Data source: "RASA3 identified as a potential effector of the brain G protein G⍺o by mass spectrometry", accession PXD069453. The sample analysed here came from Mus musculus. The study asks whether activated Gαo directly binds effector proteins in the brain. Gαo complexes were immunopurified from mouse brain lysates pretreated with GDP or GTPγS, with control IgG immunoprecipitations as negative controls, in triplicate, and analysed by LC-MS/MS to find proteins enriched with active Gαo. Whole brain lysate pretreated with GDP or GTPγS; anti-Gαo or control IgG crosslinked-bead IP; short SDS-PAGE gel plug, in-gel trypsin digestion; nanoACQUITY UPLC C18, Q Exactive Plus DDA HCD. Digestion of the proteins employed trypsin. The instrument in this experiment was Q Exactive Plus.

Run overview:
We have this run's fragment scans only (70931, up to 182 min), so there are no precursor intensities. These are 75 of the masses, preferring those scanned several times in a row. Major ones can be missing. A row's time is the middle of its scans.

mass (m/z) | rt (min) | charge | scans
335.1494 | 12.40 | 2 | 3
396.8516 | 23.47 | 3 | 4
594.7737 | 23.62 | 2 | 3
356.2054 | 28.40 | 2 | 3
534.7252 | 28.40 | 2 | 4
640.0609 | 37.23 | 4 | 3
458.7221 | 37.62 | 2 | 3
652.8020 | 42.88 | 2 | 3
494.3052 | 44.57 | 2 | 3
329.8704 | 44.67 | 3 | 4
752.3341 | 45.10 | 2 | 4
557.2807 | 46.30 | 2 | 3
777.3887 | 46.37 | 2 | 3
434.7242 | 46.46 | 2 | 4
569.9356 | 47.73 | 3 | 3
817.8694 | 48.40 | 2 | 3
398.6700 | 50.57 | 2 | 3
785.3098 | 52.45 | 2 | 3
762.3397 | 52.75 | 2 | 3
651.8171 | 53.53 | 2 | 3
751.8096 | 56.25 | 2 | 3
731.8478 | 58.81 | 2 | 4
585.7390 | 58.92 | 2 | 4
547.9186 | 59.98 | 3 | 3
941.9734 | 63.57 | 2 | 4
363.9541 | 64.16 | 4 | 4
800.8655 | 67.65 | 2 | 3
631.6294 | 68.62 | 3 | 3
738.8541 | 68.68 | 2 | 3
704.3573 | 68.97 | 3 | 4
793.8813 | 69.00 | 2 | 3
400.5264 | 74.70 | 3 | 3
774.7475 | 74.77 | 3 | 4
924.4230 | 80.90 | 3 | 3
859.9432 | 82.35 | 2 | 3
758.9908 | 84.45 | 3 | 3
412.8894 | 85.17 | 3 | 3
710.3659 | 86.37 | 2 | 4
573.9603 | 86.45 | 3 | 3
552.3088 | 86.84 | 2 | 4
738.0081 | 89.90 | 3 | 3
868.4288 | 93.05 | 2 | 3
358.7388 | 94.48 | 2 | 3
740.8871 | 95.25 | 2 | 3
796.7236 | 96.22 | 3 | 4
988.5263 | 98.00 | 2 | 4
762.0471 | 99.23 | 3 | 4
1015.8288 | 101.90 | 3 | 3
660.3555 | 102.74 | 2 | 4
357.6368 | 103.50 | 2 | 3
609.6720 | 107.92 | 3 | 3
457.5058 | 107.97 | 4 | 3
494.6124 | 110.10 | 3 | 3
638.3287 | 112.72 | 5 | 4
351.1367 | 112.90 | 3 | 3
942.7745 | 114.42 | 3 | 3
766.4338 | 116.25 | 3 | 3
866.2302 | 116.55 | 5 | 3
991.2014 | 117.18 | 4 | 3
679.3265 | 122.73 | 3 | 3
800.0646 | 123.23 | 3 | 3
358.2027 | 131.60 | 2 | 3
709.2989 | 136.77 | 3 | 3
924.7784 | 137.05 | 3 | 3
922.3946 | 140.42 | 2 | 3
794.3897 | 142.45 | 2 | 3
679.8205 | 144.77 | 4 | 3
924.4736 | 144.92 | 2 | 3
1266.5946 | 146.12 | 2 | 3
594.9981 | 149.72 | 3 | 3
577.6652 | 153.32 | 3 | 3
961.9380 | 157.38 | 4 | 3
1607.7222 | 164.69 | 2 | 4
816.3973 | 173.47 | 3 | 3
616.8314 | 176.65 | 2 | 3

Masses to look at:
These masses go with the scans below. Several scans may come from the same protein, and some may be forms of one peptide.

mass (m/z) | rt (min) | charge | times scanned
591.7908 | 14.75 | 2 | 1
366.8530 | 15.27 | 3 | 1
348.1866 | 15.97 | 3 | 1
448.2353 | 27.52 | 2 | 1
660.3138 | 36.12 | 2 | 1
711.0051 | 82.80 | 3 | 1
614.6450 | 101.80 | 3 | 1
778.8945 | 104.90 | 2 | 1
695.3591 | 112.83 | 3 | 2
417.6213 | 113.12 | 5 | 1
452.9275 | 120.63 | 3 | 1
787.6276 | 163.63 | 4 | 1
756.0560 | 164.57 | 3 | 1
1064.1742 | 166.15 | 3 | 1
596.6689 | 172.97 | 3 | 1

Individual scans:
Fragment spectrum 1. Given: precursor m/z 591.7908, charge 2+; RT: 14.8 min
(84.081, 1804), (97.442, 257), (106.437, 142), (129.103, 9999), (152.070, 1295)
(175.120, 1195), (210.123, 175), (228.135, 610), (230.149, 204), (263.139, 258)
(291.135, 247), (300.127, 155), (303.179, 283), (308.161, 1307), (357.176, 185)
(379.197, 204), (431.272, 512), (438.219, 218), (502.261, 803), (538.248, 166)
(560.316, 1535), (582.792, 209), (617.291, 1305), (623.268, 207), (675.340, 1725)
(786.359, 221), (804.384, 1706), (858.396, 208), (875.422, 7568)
Rank 1: KYSEQGDSLR, strong, 90%
Labelled peaks: 84.081 immonium K-NH3, 675.340 y(6), 804.384 y(7), 175.120 y(1), 786.359 y(7)-H2O, 582.792 precursor-H2O 2+, 379.197 b(3)

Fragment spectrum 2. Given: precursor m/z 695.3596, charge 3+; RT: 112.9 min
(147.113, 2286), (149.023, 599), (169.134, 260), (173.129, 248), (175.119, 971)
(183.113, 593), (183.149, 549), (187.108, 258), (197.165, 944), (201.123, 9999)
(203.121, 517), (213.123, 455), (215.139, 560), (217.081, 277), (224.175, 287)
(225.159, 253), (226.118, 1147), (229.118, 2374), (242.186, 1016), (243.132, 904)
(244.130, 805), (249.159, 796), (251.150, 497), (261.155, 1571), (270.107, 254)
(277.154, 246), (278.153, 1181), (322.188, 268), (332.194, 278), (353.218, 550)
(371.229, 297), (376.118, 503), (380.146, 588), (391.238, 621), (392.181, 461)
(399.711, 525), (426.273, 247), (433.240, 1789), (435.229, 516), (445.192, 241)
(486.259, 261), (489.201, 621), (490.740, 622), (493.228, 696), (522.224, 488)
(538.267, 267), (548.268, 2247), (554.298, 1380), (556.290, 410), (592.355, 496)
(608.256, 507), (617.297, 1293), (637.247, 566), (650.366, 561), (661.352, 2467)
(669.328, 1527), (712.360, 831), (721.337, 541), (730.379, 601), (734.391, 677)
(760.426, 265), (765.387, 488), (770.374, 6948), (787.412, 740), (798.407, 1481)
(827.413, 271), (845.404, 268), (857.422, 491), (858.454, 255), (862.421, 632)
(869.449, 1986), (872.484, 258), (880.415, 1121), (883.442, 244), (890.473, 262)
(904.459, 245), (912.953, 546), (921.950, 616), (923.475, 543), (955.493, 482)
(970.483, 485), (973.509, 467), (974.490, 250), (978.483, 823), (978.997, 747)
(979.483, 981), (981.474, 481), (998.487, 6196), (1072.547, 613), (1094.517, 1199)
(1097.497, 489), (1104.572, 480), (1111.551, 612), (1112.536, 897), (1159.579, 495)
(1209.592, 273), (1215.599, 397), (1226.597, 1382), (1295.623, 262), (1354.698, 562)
Rank 1: KLEMDLKDLEAHIDTANK, very strong, 99%
Labelled peaks: 201.123 internal-DL-CO, 998.487 y(9), 661.352 y(6), 229.118 internal-DL, 147.113 y(1), 548.268 y(5), 869.449 y(8), 433.240 y(4), 261.155 y(2), 798.407 y(7), 1226.597 y(11), 617.297 b(5), 242.186 b(2), 243.132 internal-LE, 712.360 b(12) 2+, 978.483 y(17) 2+, 244.130 y(2)-NH3, 734.391 y(13) 2+, 490.740 y(9)-H2O 2+, 489.201 internal-LEMD, 921.950 y(16) 2+, 730.379 b(6), 1354.698 y(12), 215.139 internal-LE-CO, 353.218 b(3)-H2O, 912.953 y(16)-H2O 2+, 399.711 y(7) 2+, 435.229 y(8) 2+, 376.118 internal-EMD, 251.150 internal-HI, 857.422 y(15) 2+, 955.493 b(8)-H2O, 981.474 y(9)-NH3, 973.509 b(8), 556.290 y(10) 2+, 371.229 b(3), 224.175 b(2)-H2O, 332.194 y(3), 217.081 internal-DT, 322.188 internal-AHI, 486.259 internal-KDLE, 225.159 b(2)-NH3

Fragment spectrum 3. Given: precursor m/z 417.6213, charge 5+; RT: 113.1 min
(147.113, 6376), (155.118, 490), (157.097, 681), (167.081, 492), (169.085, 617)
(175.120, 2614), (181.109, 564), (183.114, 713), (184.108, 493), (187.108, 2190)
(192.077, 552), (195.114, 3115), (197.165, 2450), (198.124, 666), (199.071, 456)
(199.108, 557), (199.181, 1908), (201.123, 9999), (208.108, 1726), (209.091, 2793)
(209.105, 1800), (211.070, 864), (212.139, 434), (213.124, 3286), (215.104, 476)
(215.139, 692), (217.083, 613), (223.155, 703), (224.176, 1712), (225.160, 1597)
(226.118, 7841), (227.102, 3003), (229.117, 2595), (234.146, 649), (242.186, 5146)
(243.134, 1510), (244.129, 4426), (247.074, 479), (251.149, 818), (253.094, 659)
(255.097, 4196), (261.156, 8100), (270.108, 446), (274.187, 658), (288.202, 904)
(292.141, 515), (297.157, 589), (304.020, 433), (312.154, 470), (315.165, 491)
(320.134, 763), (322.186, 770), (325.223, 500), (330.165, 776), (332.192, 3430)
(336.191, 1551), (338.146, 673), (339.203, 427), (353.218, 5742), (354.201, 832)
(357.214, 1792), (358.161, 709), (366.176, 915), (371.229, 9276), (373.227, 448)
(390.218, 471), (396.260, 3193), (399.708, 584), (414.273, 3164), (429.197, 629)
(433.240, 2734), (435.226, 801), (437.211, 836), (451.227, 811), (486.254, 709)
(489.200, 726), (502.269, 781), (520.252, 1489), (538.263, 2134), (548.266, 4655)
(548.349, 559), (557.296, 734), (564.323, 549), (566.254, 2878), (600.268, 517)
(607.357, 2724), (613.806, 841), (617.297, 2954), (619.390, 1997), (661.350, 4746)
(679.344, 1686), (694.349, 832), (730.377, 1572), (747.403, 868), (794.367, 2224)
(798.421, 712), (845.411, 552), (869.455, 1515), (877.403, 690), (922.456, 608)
Same neutral mass as scan 2, in a different charge state and at about the same time. Shared peaks include scan 2's y(2), y(3), y(4), y(5), y(6), y(7) 2+, y(8) and y(8) 2+.
Rank 1: KLEMDLKDLEAHIDTANK, very strong, 99%
Labelled peaks: 371.229 b(3), 261.156 y(2), 147.113 y(1), 353.218 b(3)-H2O, 242.186 b(2), 661.350 y(6), 548.266 y(5), 244.129 y(2)-NH3, 332.192 y(3), 617.297 b(5), 433.240 y(4), 357.214 internal-DLK, 224.176 b(2)-H2O, 225.160 b(2)-NH3, 730.377 b(6), 869.455 y(8), 366.176 internal-HID, 613.806 y(11) 2+, 437.211 internal-AHID, 354.201 b(3)-NH3, 451.227 internal-LEAH, 435.226 y(8) 2+, 502.269 b(4), 330.165 internal-IDT, 322.186 internal-AHI, 320.134 internal-EAH-H2O, 489.200 internal-LEMD, 358.161 internal-DLE, 486.254 internal-KDLE, 338.146 internal-EAH, 429.197 internal-DLEA, 399.708 y(7) 2+, 600.268 b(5)-NH3, 315.165 y(3)-NH3, 312.154 internal-IDT-H2O

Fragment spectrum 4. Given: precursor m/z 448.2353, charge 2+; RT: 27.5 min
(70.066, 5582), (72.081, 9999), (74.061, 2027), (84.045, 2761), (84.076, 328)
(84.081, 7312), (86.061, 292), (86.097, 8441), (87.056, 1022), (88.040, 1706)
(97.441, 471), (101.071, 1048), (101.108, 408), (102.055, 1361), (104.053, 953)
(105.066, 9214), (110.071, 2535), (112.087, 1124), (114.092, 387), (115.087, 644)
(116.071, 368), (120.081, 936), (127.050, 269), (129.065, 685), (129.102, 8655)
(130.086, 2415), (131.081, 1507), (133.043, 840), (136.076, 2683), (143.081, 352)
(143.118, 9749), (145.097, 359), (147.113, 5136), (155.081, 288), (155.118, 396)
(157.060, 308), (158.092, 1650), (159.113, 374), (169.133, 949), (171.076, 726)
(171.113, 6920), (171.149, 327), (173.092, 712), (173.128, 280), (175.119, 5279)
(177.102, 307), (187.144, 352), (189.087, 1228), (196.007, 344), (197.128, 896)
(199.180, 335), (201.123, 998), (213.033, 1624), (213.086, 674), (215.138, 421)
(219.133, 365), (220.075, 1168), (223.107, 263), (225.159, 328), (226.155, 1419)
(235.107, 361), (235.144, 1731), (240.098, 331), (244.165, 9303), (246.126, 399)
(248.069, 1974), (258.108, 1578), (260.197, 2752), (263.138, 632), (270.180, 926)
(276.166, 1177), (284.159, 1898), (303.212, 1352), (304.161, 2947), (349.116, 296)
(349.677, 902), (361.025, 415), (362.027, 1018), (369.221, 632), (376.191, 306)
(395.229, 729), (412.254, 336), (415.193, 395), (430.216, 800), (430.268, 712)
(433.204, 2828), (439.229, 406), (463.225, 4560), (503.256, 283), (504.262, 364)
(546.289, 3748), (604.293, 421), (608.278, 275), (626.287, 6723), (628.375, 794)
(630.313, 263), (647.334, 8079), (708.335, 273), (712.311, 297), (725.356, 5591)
Rank 1: AVVYSNSR, very strong, 98%
Labelled peaks: 72.081 immonium V, 143.118 a(2), 171.113 b(2), 626.287 y(5), 725.356 y(6), 175.119 y(1), 463.225 y(4), 136.076 immonium Y, 158.092 y(1)-NH3, 112.087 immonium R-NH3, 87.056 immonium N, 270.180 b(3), 439.229 precursor-H2O 2+, 376.191 y(3), 608.278 y(5)-H2O, 708.335 y(6)-NH3

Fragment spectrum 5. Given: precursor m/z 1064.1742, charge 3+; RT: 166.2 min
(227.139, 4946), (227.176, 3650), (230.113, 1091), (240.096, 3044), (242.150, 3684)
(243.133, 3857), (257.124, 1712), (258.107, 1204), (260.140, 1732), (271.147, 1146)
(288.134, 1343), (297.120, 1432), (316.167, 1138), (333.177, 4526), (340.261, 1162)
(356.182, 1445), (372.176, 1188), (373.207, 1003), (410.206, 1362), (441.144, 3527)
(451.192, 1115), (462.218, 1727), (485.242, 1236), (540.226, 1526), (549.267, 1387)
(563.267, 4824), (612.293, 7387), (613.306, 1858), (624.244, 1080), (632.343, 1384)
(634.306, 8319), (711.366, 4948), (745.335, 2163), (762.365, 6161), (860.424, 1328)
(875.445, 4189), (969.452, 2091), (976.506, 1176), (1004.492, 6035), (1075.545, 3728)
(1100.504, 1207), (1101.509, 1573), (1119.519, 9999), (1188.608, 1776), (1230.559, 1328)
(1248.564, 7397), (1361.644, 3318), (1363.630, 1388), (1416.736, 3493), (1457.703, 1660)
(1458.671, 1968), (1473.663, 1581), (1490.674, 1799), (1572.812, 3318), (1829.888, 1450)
Rank 1: (carb)-ALEQQVEEMKTQLEELEDELQATEDAK, weak, 45% or ALEQQVEEMK(carb)TQLEELEDELQATEDAK, very weak, 10% or something else, weak, 45%
Localization is not certain.
Labelled peaks (first sequence): 1119.519 y(10), 634.306 y(6), 1248.564 y(11), 762.365 y(7), 1004.492 y(9), 563.267 y(5), 333.177 y(3), 875.445 y(8), 243.133 internal-LE, 242.150 internal-QL, 1361.644 y(12), 240.096 internal-EQ-H2O, 745.335 y(7)-NH3, 1458.671 b(12), 613.306 b(5), 1490.674 y(13), 462.218 y(4), 257.124 internal-QQ, 1473.663 y(13)-NH3, 1101.509 b(9), 1829.888 b(15), 1230.559 y(11)-H2O, 485.242 b(4), 258.107 internal-EQ, 372.176 internal-LEE, 230.113 internal-TQ

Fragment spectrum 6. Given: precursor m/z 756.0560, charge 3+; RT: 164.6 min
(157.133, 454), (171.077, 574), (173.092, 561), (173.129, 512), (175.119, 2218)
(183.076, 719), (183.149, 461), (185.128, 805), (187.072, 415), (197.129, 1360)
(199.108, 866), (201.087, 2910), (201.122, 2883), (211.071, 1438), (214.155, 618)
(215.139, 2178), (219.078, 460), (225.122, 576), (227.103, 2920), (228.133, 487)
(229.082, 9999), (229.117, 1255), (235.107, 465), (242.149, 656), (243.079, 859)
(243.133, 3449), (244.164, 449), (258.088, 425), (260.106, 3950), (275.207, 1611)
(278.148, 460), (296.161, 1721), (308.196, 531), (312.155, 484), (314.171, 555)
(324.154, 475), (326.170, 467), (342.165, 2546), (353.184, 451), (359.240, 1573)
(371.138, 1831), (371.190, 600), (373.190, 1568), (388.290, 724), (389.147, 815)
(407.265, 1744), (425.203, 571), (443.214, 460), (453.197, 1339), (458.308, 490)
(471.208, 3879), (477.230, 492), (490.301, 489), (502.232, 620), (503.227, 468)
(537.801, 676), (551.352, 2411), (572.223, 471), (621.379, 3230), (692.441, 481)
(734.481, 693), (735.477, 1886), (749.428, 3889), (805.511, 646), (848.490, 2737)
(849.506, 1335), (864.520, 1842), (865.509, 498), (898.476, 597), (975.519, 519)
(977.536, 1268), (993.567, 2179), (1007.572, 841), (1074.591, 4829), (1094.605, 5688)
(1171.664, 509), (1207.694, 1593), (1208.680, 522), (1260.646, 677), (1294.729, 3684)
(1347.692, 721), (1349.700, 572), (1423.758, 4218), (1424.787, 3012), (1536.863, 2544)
Rank 1: (ac)-ADLEMQIESLTEELAYLKK, strong, 85% or something else, very weak, 15%
Labelled peaks: 229.082 b(2), 1094.605 y(9), 1423.758 y(12), 260.106 internal-MQ, 471.208 b(4), 1294.729 y(11), 243.133 internal-LE, 201.087 a(2), 201.122 internal-SL, 342.165 b(3), 1536.863 y(13), 551.352 y(4), 993.567 y(8), 215.139 internal-LT, 735.477 y(6), 864.520 y(7), 371.138 internal-EMQ-H2O, 275.207 y(2), 1207.694 y(10), 373.190 internal-MQI, 211.071 b(2)-H2O, 197.129 internal-LT-H2O, 453.197 b(4)-H2O, 229.117 internal-DL, 389.147 internal-EMQ, 185.128 internal-LA, 388.290 y(3), 242.149 internal-QI, 502.232 internal-LEMQ, 214.155 internal-QI-CO, 371.190 internal-QIE, 898.476 y(15) 2+, 225.122 internal-LE-H2O, 314.171 a(3), 173.129 internal-SL-CO, 477.230 internal-ELAY, 324.154 b(3)-H2O, 235.107 internal-AY, 443.214 a(4), 157.133 internal-LA-CO, 353.184 internal-QIE-H2O

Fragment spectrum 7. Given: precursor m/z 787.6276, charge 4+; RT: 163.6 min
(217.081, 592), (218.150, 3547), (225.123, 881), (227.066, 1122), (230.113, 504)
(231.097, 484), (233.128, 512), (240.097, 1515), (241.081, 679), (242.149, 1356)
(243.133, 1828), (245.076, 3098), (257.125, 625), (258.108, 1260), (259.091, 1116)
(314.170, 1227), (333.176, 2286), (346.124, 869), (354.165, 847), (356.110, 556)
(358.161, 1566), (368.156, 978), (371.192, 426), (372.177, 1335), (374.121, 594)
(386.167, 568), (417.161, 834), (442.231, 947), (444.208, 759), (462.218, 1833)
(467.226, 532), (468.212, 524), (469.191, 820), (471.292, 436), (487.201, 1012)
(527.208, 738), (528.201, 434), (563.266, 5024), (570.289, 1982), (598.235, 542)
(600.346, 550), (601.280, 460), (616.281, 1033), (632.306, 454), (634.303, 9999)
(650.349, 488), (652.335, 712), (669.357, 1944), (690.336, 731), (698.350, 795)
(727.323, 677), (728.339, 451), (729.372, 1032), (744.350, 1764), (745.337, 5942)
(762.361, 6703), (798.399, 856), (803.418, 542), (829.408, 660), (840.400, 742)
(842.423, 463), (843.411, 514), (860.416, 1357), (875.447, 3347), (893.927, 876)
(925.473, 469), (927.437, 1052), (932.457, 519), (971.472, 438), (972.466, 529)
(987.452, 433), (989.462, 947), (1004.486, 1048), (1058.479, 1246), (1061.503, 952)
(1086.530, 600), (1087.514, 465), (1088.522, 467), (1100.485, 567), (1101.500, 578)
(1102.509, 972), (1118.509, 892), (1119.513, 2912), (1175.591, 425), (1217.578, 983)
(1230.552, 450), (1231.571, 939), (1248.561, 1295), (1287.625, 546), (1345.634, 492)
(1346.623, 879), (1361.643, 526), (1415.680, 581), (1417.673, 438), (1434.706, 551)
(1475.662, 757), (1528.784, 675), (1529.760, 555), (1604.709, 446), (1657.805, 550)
Rank 1: ALEQQVEEMKTQLEELEDELQATEDAK, very strong, 99%
Labelled peaks: 634.303 y(6), 762.361 y(7), 745.337 y(7)-NH3, 563.266 y(5), 218.150 y(2), 875.447 y(8), 245.076 internal-ED, 1119.513 y(10), 333.176 y(3), 570.289 b(5), 669.357 b(6), 462.218 y(4), 243.133 internal-LE, 744.350 y(7)-H2O, 358.161 internal-VEE, 240.097 internal-EQ-H2O, 242.149 internal-QL, 372.177 internal-LEE, 1248.561 y(11), 258.108 internal-EQ, 1058.479 b(9), 314.170 b(3), 227.066 internal-ED-H2O, 259.091 internal-EE, 927.437 b(8), 1004.486 y(9), 487.201 internal-ELED, 368.156 internal-EQQ-H2O, 442.231 b(4), 1231.571 y(21)-NH3 2+, 225.123 internal-LE-H2O, 893.927 b(15) 2+, 346.124 internal-TED, 798.399 b(7), 354.165 internal-LEE-H2O, 417.161 internal-ATED, 444.208 y(4)-H2O, 652.335 b(6)-NH3, 241.081 internal-EE-H2O, 829.408 b(14) 2+, 257.125 internal-QQ, 374.121 internal-EDE, 217.081 internal-ED-CO, 1415.680 b(12), 1101.500 y(10)-H2O, 386.167 internal-EQQ, 356.110 internal-EDE-H2O, 1657.805 b(14), 1287.625 b(11), 972.466 y(17)-H2O 2+, 1361.643 y(12), 230.113 internal-TQ, 231.097 internal-TE, 1230.552 y(11)-H2O, 1417.673 y(24) 2+, 471.292 internal-KTQL, 987.452 y(9)-NH3, 371.192 internal-LEQ

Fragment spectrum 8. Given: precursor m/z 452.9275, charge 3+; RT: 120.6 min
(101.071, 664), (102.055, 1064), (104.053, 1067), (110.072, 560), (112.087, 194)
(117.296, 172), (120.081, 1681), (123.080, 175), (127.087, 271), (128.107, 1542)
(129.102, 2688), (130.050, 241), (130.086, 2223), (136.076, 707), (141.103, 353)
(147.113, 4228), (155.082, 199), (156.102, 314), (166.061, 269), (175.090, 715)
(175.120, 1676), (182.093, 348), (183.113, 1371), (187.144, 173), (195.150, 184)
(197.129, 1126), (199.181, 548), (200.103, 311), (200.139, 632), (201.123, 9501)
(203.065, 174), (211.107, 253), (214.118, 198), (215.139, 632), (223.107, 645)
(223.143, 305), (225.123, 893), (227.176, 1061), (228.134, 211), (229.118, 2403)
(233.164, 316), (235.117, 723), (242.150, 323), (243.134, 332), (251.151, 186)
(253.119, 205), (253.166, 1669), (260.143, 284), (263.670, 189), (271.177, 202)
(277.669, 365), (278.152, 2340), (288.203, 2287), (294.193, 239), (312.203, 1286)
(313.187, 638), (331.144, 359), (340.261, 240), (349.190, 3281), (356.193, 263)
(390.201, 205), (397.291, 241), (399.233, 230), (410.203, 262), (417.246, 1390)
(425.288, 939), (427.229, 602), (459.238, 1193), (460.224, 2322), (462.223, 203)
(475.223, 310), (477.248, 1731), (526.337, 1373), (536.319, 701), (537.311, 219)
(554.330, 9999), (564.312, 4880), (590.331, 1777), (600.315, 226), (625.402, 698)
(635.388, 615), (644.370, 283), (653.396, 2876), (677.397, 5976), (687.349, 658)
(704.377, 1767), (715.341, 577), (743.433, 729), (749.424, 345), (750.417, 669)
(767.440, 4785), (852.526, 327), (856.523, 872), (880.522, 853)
Rank 1: (ac)-LRLEVNLQAMK, strong, 90%
Labelled peaks: 554.330 b(4), 201.123 internal-EV-CO, 767.440 b(6), 147.113 y(1), 349.190 y(3), 653.396 b(5), 129.102 y(1)-H2O, 229.118 internal-EV, 278.152 y(2), 460.224 y(4)-NH3, 130.086 y(1)-NH3, 590.331 y(5), 704.377 y(6), 477.248 y(4), 128.107 a(1), 526.337 a(4), 312.203 b(2), 459.238 y(4)-H2O, 104.053 immonium M, 102.055 immonium E, 425.288 b(3), 225.123 internal-LE-H2O, 880.522 b(7), 536.319 b(4)-H2O, 625.402 a(5), 750.417 b(6)-NH3, 101.071 immonium Q, 687.349 y(6)-NH3, 313.187 internal-LQA, 200.139 internal-NL-CO, 215.139 internal-LE-CO, 635.388 b(5)-H2O, 427.229 internal-NLQA, 277.669 b(4) 2+, 331.144 internal-QAM, 749.424 b(6)-H2O, 243.134 internal-LE, 852.526 a(7), 242.150 internal-LQ, 156.102 b(1), 200.103 internal-QA, 260.143 y(2)-H2O, 356.193 internal-NLQ, 211.107 internal-EV-H2O, 397.291 a(3), 294.193 b(2)-H2O, 399.233 internal-RLE, 228.134 internal-NL, 214.118 internal-VN, 112.087 immonium R-NH3

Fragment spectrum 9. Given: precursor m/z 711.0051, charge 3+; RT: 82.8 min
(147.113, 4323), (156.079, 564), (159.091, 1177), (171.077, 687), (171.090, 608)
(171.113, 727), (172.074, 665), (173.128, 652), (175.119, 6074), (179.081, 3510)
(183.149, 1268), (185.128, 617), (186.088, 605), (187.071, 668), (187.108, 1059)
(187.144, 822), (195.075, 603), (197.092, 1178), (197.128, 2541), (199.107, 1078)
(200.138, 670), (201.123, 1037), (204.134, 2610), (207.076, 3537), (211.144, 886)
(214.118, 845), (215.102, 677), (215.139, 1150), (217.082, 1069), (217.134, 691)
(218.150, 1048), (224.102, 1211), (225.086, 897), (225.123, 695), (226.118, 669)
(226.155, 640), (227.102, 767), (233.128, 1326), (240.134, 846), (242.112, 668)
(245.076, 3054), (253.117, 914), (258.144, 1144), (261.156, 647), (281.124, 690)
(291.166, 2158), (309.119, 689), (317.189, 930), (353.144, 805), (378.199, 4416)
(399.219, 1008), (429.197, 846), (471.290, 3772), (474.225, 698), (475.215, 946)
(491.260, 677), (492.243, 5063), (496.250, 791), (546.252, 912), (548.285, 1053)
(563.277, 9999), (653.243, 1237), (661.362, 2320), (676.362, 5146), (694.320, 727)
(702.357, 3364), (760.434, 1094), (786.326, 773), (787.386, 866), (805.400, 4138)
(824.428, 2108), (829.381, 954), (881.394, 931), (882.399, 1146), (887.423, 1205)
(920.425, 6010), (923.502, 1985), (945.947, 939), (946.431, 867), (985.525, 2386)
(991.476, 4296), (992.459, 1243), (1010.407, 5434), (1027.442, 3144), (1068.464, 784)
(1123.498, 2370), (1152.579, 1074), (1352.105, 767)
Rank 1: (ac)-QAQQERDELADEIANSSGK, weak, 60% or something else, weak, 40%
Labelled peaks: 563.277 y(6), 920.425 y(9), 1010.407 b(8)-NH3, 676.362 y(7), 492.243 y(5), 378.199 y(4), 147.113 y(1), 991.476 y(10), 805.400 y(8), 1027.442 b(8), 245.076 internal-DE, 204.134 y(2), 1123.498 b(9)-NH3, 291.166 y(3), 224.102 b(2)-H2O, 217.082 internal-DE-CO, 187.108 y(2)-NH3, 475.215 y(5)-NH3, 546.252 y(6)-NH3, 225.086 b(2)-NH3, 787.386 y(8)-H2O, 429.197 internal-DELA, 214.118 a(2), 353.144 b(3)-NH3, 474.225 y(5)-H2O, 171.077 b(1), 187.071 internal-AD, 242.112 b(2), 185.128 internal-LA, 186.088 internal-AN

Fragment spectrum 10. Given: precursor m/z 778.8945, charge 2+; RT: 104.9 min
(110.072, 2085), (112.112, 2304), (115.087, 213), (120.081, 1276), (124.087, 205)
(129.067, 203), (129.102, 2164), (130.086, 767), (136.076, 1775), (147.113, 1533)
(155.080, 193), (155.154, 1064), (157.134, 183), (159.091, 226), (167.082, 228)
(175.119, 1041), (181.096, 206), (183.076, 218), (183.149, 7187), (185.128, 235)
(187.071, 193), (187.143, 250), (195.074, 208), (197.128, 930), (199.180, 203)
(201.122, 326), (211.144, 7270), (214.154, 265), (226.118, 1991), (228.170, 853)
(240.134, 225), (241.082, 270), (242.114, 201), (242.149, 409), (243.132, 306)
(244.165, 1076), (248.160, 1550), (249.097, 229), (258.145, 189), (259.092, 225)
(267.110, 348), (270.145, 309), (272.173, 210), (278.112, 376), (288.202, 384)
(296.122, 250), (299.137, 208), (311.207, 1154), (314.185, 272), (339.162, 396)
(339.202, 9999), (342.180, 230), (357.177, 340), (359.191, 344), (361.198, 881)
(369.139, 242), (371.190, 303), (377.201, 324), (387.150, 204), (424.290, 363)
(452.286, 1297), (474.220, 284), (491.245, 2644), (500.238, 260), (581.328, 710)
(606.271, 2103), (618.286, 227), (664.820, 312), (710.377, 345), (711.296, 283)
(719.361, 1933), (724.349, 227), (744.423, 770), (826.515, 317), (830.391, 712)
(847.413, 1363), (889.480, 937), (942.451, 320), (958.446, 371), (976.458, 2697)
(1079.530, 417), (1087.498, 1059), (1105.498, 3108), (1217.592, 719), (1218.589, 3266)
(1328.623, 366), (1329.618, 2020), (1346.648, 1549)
Rank 1: (+26)-IAQLEEQLDNETK, strong, 90%
Labelled peaks: 339.202 b(3), 211.144 b(2), 183.149 a(2), 1218.589 y(10), 1105.498 y(9), 976.458 y(8), 491.245 y(4), 112.112 a(1), 129.102 y(1)-H2O, 606.271 y(5), 1329.618 y(11)-NH3, 719.361 y(6), 248.160 y(2), 1346.648 y(11), 147.113 y(1), 847.413 y(7), 452.286 b(4), 311.207 a(3), 1087.498 y(9)-H2O, 130.086 y(1)-NH3, 830.391 y(7)-NH3, 581.328 b(5), 242.149 internal-QL, 958.446 y(8)-H2O, 1328.623 y(11)-H2O, 424.290 a(4), 710.377 b(6), 359.191 y(3)-H2O, 357.177 internal-QLD, 377.201 y(3), 664.820 y(11)-H2O 2+, 243.132 internal-LE, 371.190 internal-QLE, 474.220 y(4)-NH3, 241.082 internal-EE-H2O, 214.154 internal-QL-CO, 500.238 internal-QLEE, 369.139 internal-EEQ-H2O, 259.092 internal-EE, 387.150 internal-EEQ

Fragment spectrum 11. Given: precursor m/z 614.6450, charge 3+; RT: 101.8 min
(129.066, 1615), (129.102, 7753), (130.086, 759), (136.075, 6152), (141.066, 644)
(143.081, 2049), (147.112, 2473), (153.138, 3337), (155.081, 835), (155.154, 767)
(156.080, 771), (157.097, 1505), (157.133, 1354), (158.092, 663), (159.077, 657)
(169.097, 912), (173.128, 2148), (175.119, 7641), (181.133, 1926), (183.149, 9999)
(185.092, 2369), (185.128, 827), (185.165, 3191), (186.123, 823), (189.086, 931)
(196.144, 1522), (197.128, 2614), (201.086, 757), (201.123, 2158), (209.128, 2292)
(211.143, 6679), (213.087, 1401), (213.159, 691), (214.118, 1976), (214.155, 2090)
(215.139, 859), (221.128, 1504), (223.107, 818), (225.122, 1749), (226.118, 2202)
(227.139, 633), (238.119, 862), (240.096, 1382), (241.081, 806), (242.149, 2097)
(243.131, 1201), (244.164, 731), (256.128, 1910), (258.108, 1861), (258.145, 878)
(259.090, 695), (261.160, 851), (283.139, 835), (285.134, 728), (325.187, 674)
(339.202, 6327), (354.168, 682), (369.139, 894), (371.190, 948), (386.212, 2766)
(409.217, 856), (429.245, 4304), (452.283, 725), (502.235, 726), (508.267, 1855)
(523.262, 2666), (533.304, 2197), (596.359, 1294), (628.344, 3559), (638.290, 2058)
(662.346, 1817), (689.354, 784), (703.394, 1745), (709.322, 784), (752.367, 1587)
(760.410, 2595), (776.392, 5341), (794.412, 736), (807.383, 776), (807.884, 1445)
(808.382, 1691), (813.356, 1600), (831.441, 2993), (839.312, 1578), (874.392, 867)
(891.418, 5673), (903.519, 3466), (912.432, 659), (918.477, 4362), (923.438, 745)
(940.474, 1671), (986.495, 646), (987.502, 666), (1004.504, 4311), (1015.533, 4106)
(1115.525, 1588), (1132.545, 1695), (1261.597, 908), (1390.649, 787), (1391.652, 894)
Relative to scan 10, this peptide measures about 285.14 Da heavier. Shared peaks include scan 10's b(2), b(3) and b(4). Shifted by that mass: that scan's y(2) to 533.304 (y(4) here), y(3) to 662.346 (y(5) here), y(4) to 776.392 (y(6) here), y(5) to 891.418 (y(7) here), y(6) to 1004.504 (y(8) here).
Rank 1: (+26)-IAQLEEQLDNETKER, strong, 85% or something else, very weak, 15%
Labelled peaks: 183.149 a(2), 175.119 y(1), 211.143 b(2), 339.202 b(3), 891.418 y(7), 776.392 y(6), 1004.504 y(8), 533.304 y(4), 662.346 y(5), 1132.545 y(9), 808.382 y(13)-NH3 2+ iso1, 1115.525 y(9)-NH3, 752.367 y(12) 2+, 807.884 y(13)-NH3 2+, 371.190 internal-QLE, 1261.597 y(10), 1391.652 y(11) iso1, 874.392 y(7)-NH3, 1390.649 y(11), 807.383 y(13)-H2O 2+, 452.283 b(4), 987.502 y(8)-H2O iso1, 158.092 y(1)-NH3, 986.495 y(8)-H2O

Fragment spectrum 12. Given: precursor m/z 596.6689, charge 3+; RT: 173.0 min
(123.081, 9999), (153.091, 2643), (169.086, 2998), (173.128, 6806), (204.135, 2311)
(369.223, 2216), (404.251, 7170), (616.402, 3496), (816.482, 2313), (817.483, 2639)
Rank 1: SLQTLLQGMAELVSIGK, strong, 90%
Labelled peaks: 404.251 y(4), 173.128 a(2), 616.402 y(6), 816.482 y(8), 204.135 y(2)

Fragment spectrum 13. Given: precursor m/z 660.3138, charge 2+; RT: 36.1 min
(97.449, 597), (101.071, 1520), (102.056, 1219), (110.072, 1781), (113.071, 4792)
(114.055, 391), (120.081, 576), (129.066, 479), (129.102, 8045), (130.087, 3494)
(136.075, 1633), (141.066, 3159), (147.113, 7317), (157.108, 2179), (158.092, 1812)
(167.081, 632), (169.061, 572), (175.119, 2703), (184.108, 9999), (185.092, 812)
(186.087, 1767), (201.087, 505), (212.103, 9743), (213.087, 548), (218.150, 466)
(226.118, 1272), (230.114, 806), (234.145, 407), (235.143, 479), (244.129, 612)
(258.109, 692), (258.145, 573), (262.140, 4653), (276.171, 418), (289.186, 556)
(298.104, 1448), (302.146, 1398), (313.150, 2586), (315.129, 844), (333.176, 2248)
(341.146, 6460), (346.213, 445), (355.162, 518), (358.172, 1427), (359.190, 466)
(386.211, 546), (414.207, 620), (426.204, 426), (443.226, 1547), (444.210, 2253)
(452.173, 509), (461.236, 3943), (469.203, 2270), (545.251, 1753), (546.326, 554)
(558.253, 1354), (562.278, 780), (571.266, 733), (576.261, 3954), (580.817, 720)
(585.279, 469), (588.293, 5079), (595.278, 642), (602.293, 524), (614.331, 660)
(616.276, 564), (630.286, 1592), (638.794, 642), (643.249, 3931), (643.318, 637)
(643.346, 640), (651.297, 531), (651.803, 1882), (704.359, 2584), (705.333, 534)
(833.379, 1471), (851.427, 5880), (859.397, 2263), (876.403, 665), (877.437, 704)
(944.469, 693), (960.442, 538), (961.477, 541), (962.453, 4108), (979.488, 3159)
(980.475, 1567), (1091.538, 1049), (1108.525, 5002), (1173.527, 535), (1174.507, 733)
Rank 1: (+26)-NAEQFKDQADK, strong, 90%
Labelled peaks: 184.108 a(2), 212.103 b(2), 129.102 y(1)-H2O, 147.113 y(1), 341.146 b(3), 851.427 y(7), 1108.525 y(9), 113.071 a(1), 262.140 y(2), 962.453 y(8)-NH3, 576.261 y(5), 461.236 y(4), 130.087 y(1)-NH3, 141.066 b(1), 979.488 y(8), 313.150 a(3), 704.359 y(6), 469.203 b(4), 859.397 b(7), 444.210 y(4)-NH3, 333.176 y(3), 651.803 precursor-NH3 2+, 443.226 y(4)-H2O, 101.071 immonium Q, 558.253 y(5)-H2O, 102.056 immonium E, 315.129 internal-DQA, 230.114 internal-EQ-CO, 258.109 internal-EQ, 244.129 y(2)-H2O, 120.081 immonium F, 616.276 b(5), 961.477 y(8)-H2O, 1173.527 b(10), 452.173 b(4)-NH3, 201.087 internal-AE, 276.171 internal-FK

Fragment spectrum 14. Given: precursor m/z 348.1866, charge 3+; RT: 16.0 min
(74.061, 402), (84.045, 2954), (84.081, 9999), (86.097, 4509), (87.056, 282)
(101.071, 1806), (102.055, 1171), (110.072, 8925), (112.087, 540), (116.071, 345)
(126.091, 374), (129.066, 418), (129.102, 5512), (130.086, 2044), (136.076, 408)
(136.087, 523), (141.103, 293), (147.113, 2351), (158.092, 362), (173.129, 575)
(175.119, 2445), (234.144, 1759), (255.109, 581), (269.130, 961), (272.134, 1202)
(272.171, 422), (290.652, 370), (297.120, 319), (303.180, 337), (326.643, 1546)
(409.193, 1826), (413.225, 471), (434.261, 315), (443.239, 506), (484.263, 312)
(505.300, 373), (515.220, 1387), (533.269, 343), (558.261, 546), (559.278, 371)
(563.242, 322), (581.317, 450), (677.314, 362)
Rank 1: DRHQASISK picked at isotope +1, very strong, 99%
Labelled peaks: 84.081 immonium K-NH3, 110.072 immonium H, 129.102 y(1)-H2O, 86.097 immonium L/I, 84.045 immonium Q-NH3, 147.113 y(1), 130.086 y(1)-NH3, 409.193 b(3), 101.071 immonium Q, 234.144 y(2), 272.134 b(2), 269.130 b(4) 2+, 255.109 b(2)-NH3, 112.087 immonium R-NH3, 74.061 y(1) 2+, 505.300 y(5), 677.314 b(6)-H2O, 434.261 y(4)

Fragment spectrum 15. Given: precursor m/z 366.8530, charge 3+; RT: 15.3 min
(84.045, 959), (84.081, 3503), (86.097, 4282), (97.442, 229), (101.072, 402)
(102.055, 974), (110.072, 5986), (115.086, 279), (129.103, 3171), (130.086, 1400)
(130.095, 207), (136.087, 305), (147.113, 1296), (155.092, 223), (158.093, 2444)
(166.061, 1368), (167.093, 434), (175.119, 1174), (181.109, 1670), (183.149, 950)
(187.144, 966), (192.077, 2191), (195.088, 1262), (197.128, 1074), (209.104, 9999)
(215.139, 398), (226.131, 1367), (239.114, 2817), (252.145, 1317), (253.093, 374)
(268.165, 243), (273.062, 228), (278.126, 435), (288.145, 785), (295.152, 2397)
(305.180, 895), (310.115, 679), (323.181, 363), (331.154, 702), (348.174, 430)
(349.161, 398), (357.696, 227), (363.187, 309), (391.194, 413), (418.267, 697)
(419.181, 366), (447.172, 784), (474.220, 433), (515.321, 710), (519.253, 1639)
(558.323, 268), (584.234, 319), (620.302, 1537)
Rank 1: GHDHHPLGTK, very strong, 99%
Labelled peaks: 110.072 immonium H, 86.097 immonium L/I, 84.081 immonium K-NH3, 129.103 y(1)-H2O, 130.086 y(1)-NH3, 147.113 y(1), 195.088 b(2), 305.180 y(3), 447.172 b(4), 515.321 y(5), 418.267 y(4), 310.115 b(3), 167.093 a(2), 419.181 a(4), 584.234 b(5), 268.165 internal-PLG

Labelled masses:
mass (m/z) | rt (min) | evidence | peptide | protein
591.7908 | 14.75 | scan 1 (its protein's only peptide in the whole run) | KYSEQGDSLR | Spata31e4 (rests on one peptide)
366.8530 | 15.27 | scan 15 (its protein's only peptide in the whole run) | GHDHHPLGTK | Sash1 (rests on one peptide)
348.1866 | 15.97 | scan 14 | DRHQASISK picked at isotope +1 | Syne2
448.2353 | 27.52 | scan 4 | AVVYSNSR | Trappc10
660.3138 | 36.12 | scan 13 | (+26)-NAEQFKDQADK | Myh9
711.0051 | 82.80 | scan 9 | (ac)-QAQQERDELADEIANSSGK (uncertain) | Myh9, if the peptide is right
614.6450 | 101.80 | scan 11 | (+26)-IAQLEEQLDNETKER | Myh9
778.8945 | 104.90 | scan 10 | (+26)-IAQLEEQLDNETK | Myh9
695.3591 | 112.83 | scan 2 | KLEMDLKDLEAHIDTANK | Myh9
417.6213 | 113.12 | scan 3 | KLEMDLKDLEAHIDTANK | Myh9
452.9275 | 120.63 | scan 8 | (ac)-LRLEVNLQAMK | Myh9
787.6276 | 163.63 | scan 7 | ALEQQVEEMKTQLEELEDELQATEDAK | Myh9
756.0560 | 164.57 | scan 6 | (ac)-ADLEMQIESLTEELAYLKK | KRT10 of Homo sapiens (or a close relative), a contaminant
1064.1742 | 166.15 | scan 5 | (carb)-ALEQQVEEMKTQLEELEDELQATEDAK (only a guess) | Myh9, if the peptide is right
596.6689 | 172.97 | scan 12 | SLQTLLQGMAELVSIGK | Syne2

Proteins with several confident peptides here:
- Scans 2, 3, 7, 8, 10, 11 and 13: 6 peptides of Myosin-9 (Myh9, Q8VDD5). These scans cover residues 1529-1566, 1614-1631, 1816-1830 and 1857-1867 of its 1960 residues. Scans 5 and 9 may belong here too.
- Scans 12 and 14: 2 peptides of Nesprin-2 (Syne2, Q6ZWQ0). These scans cover residues 3037-3045 and 4725-4741 of its 6874 residues.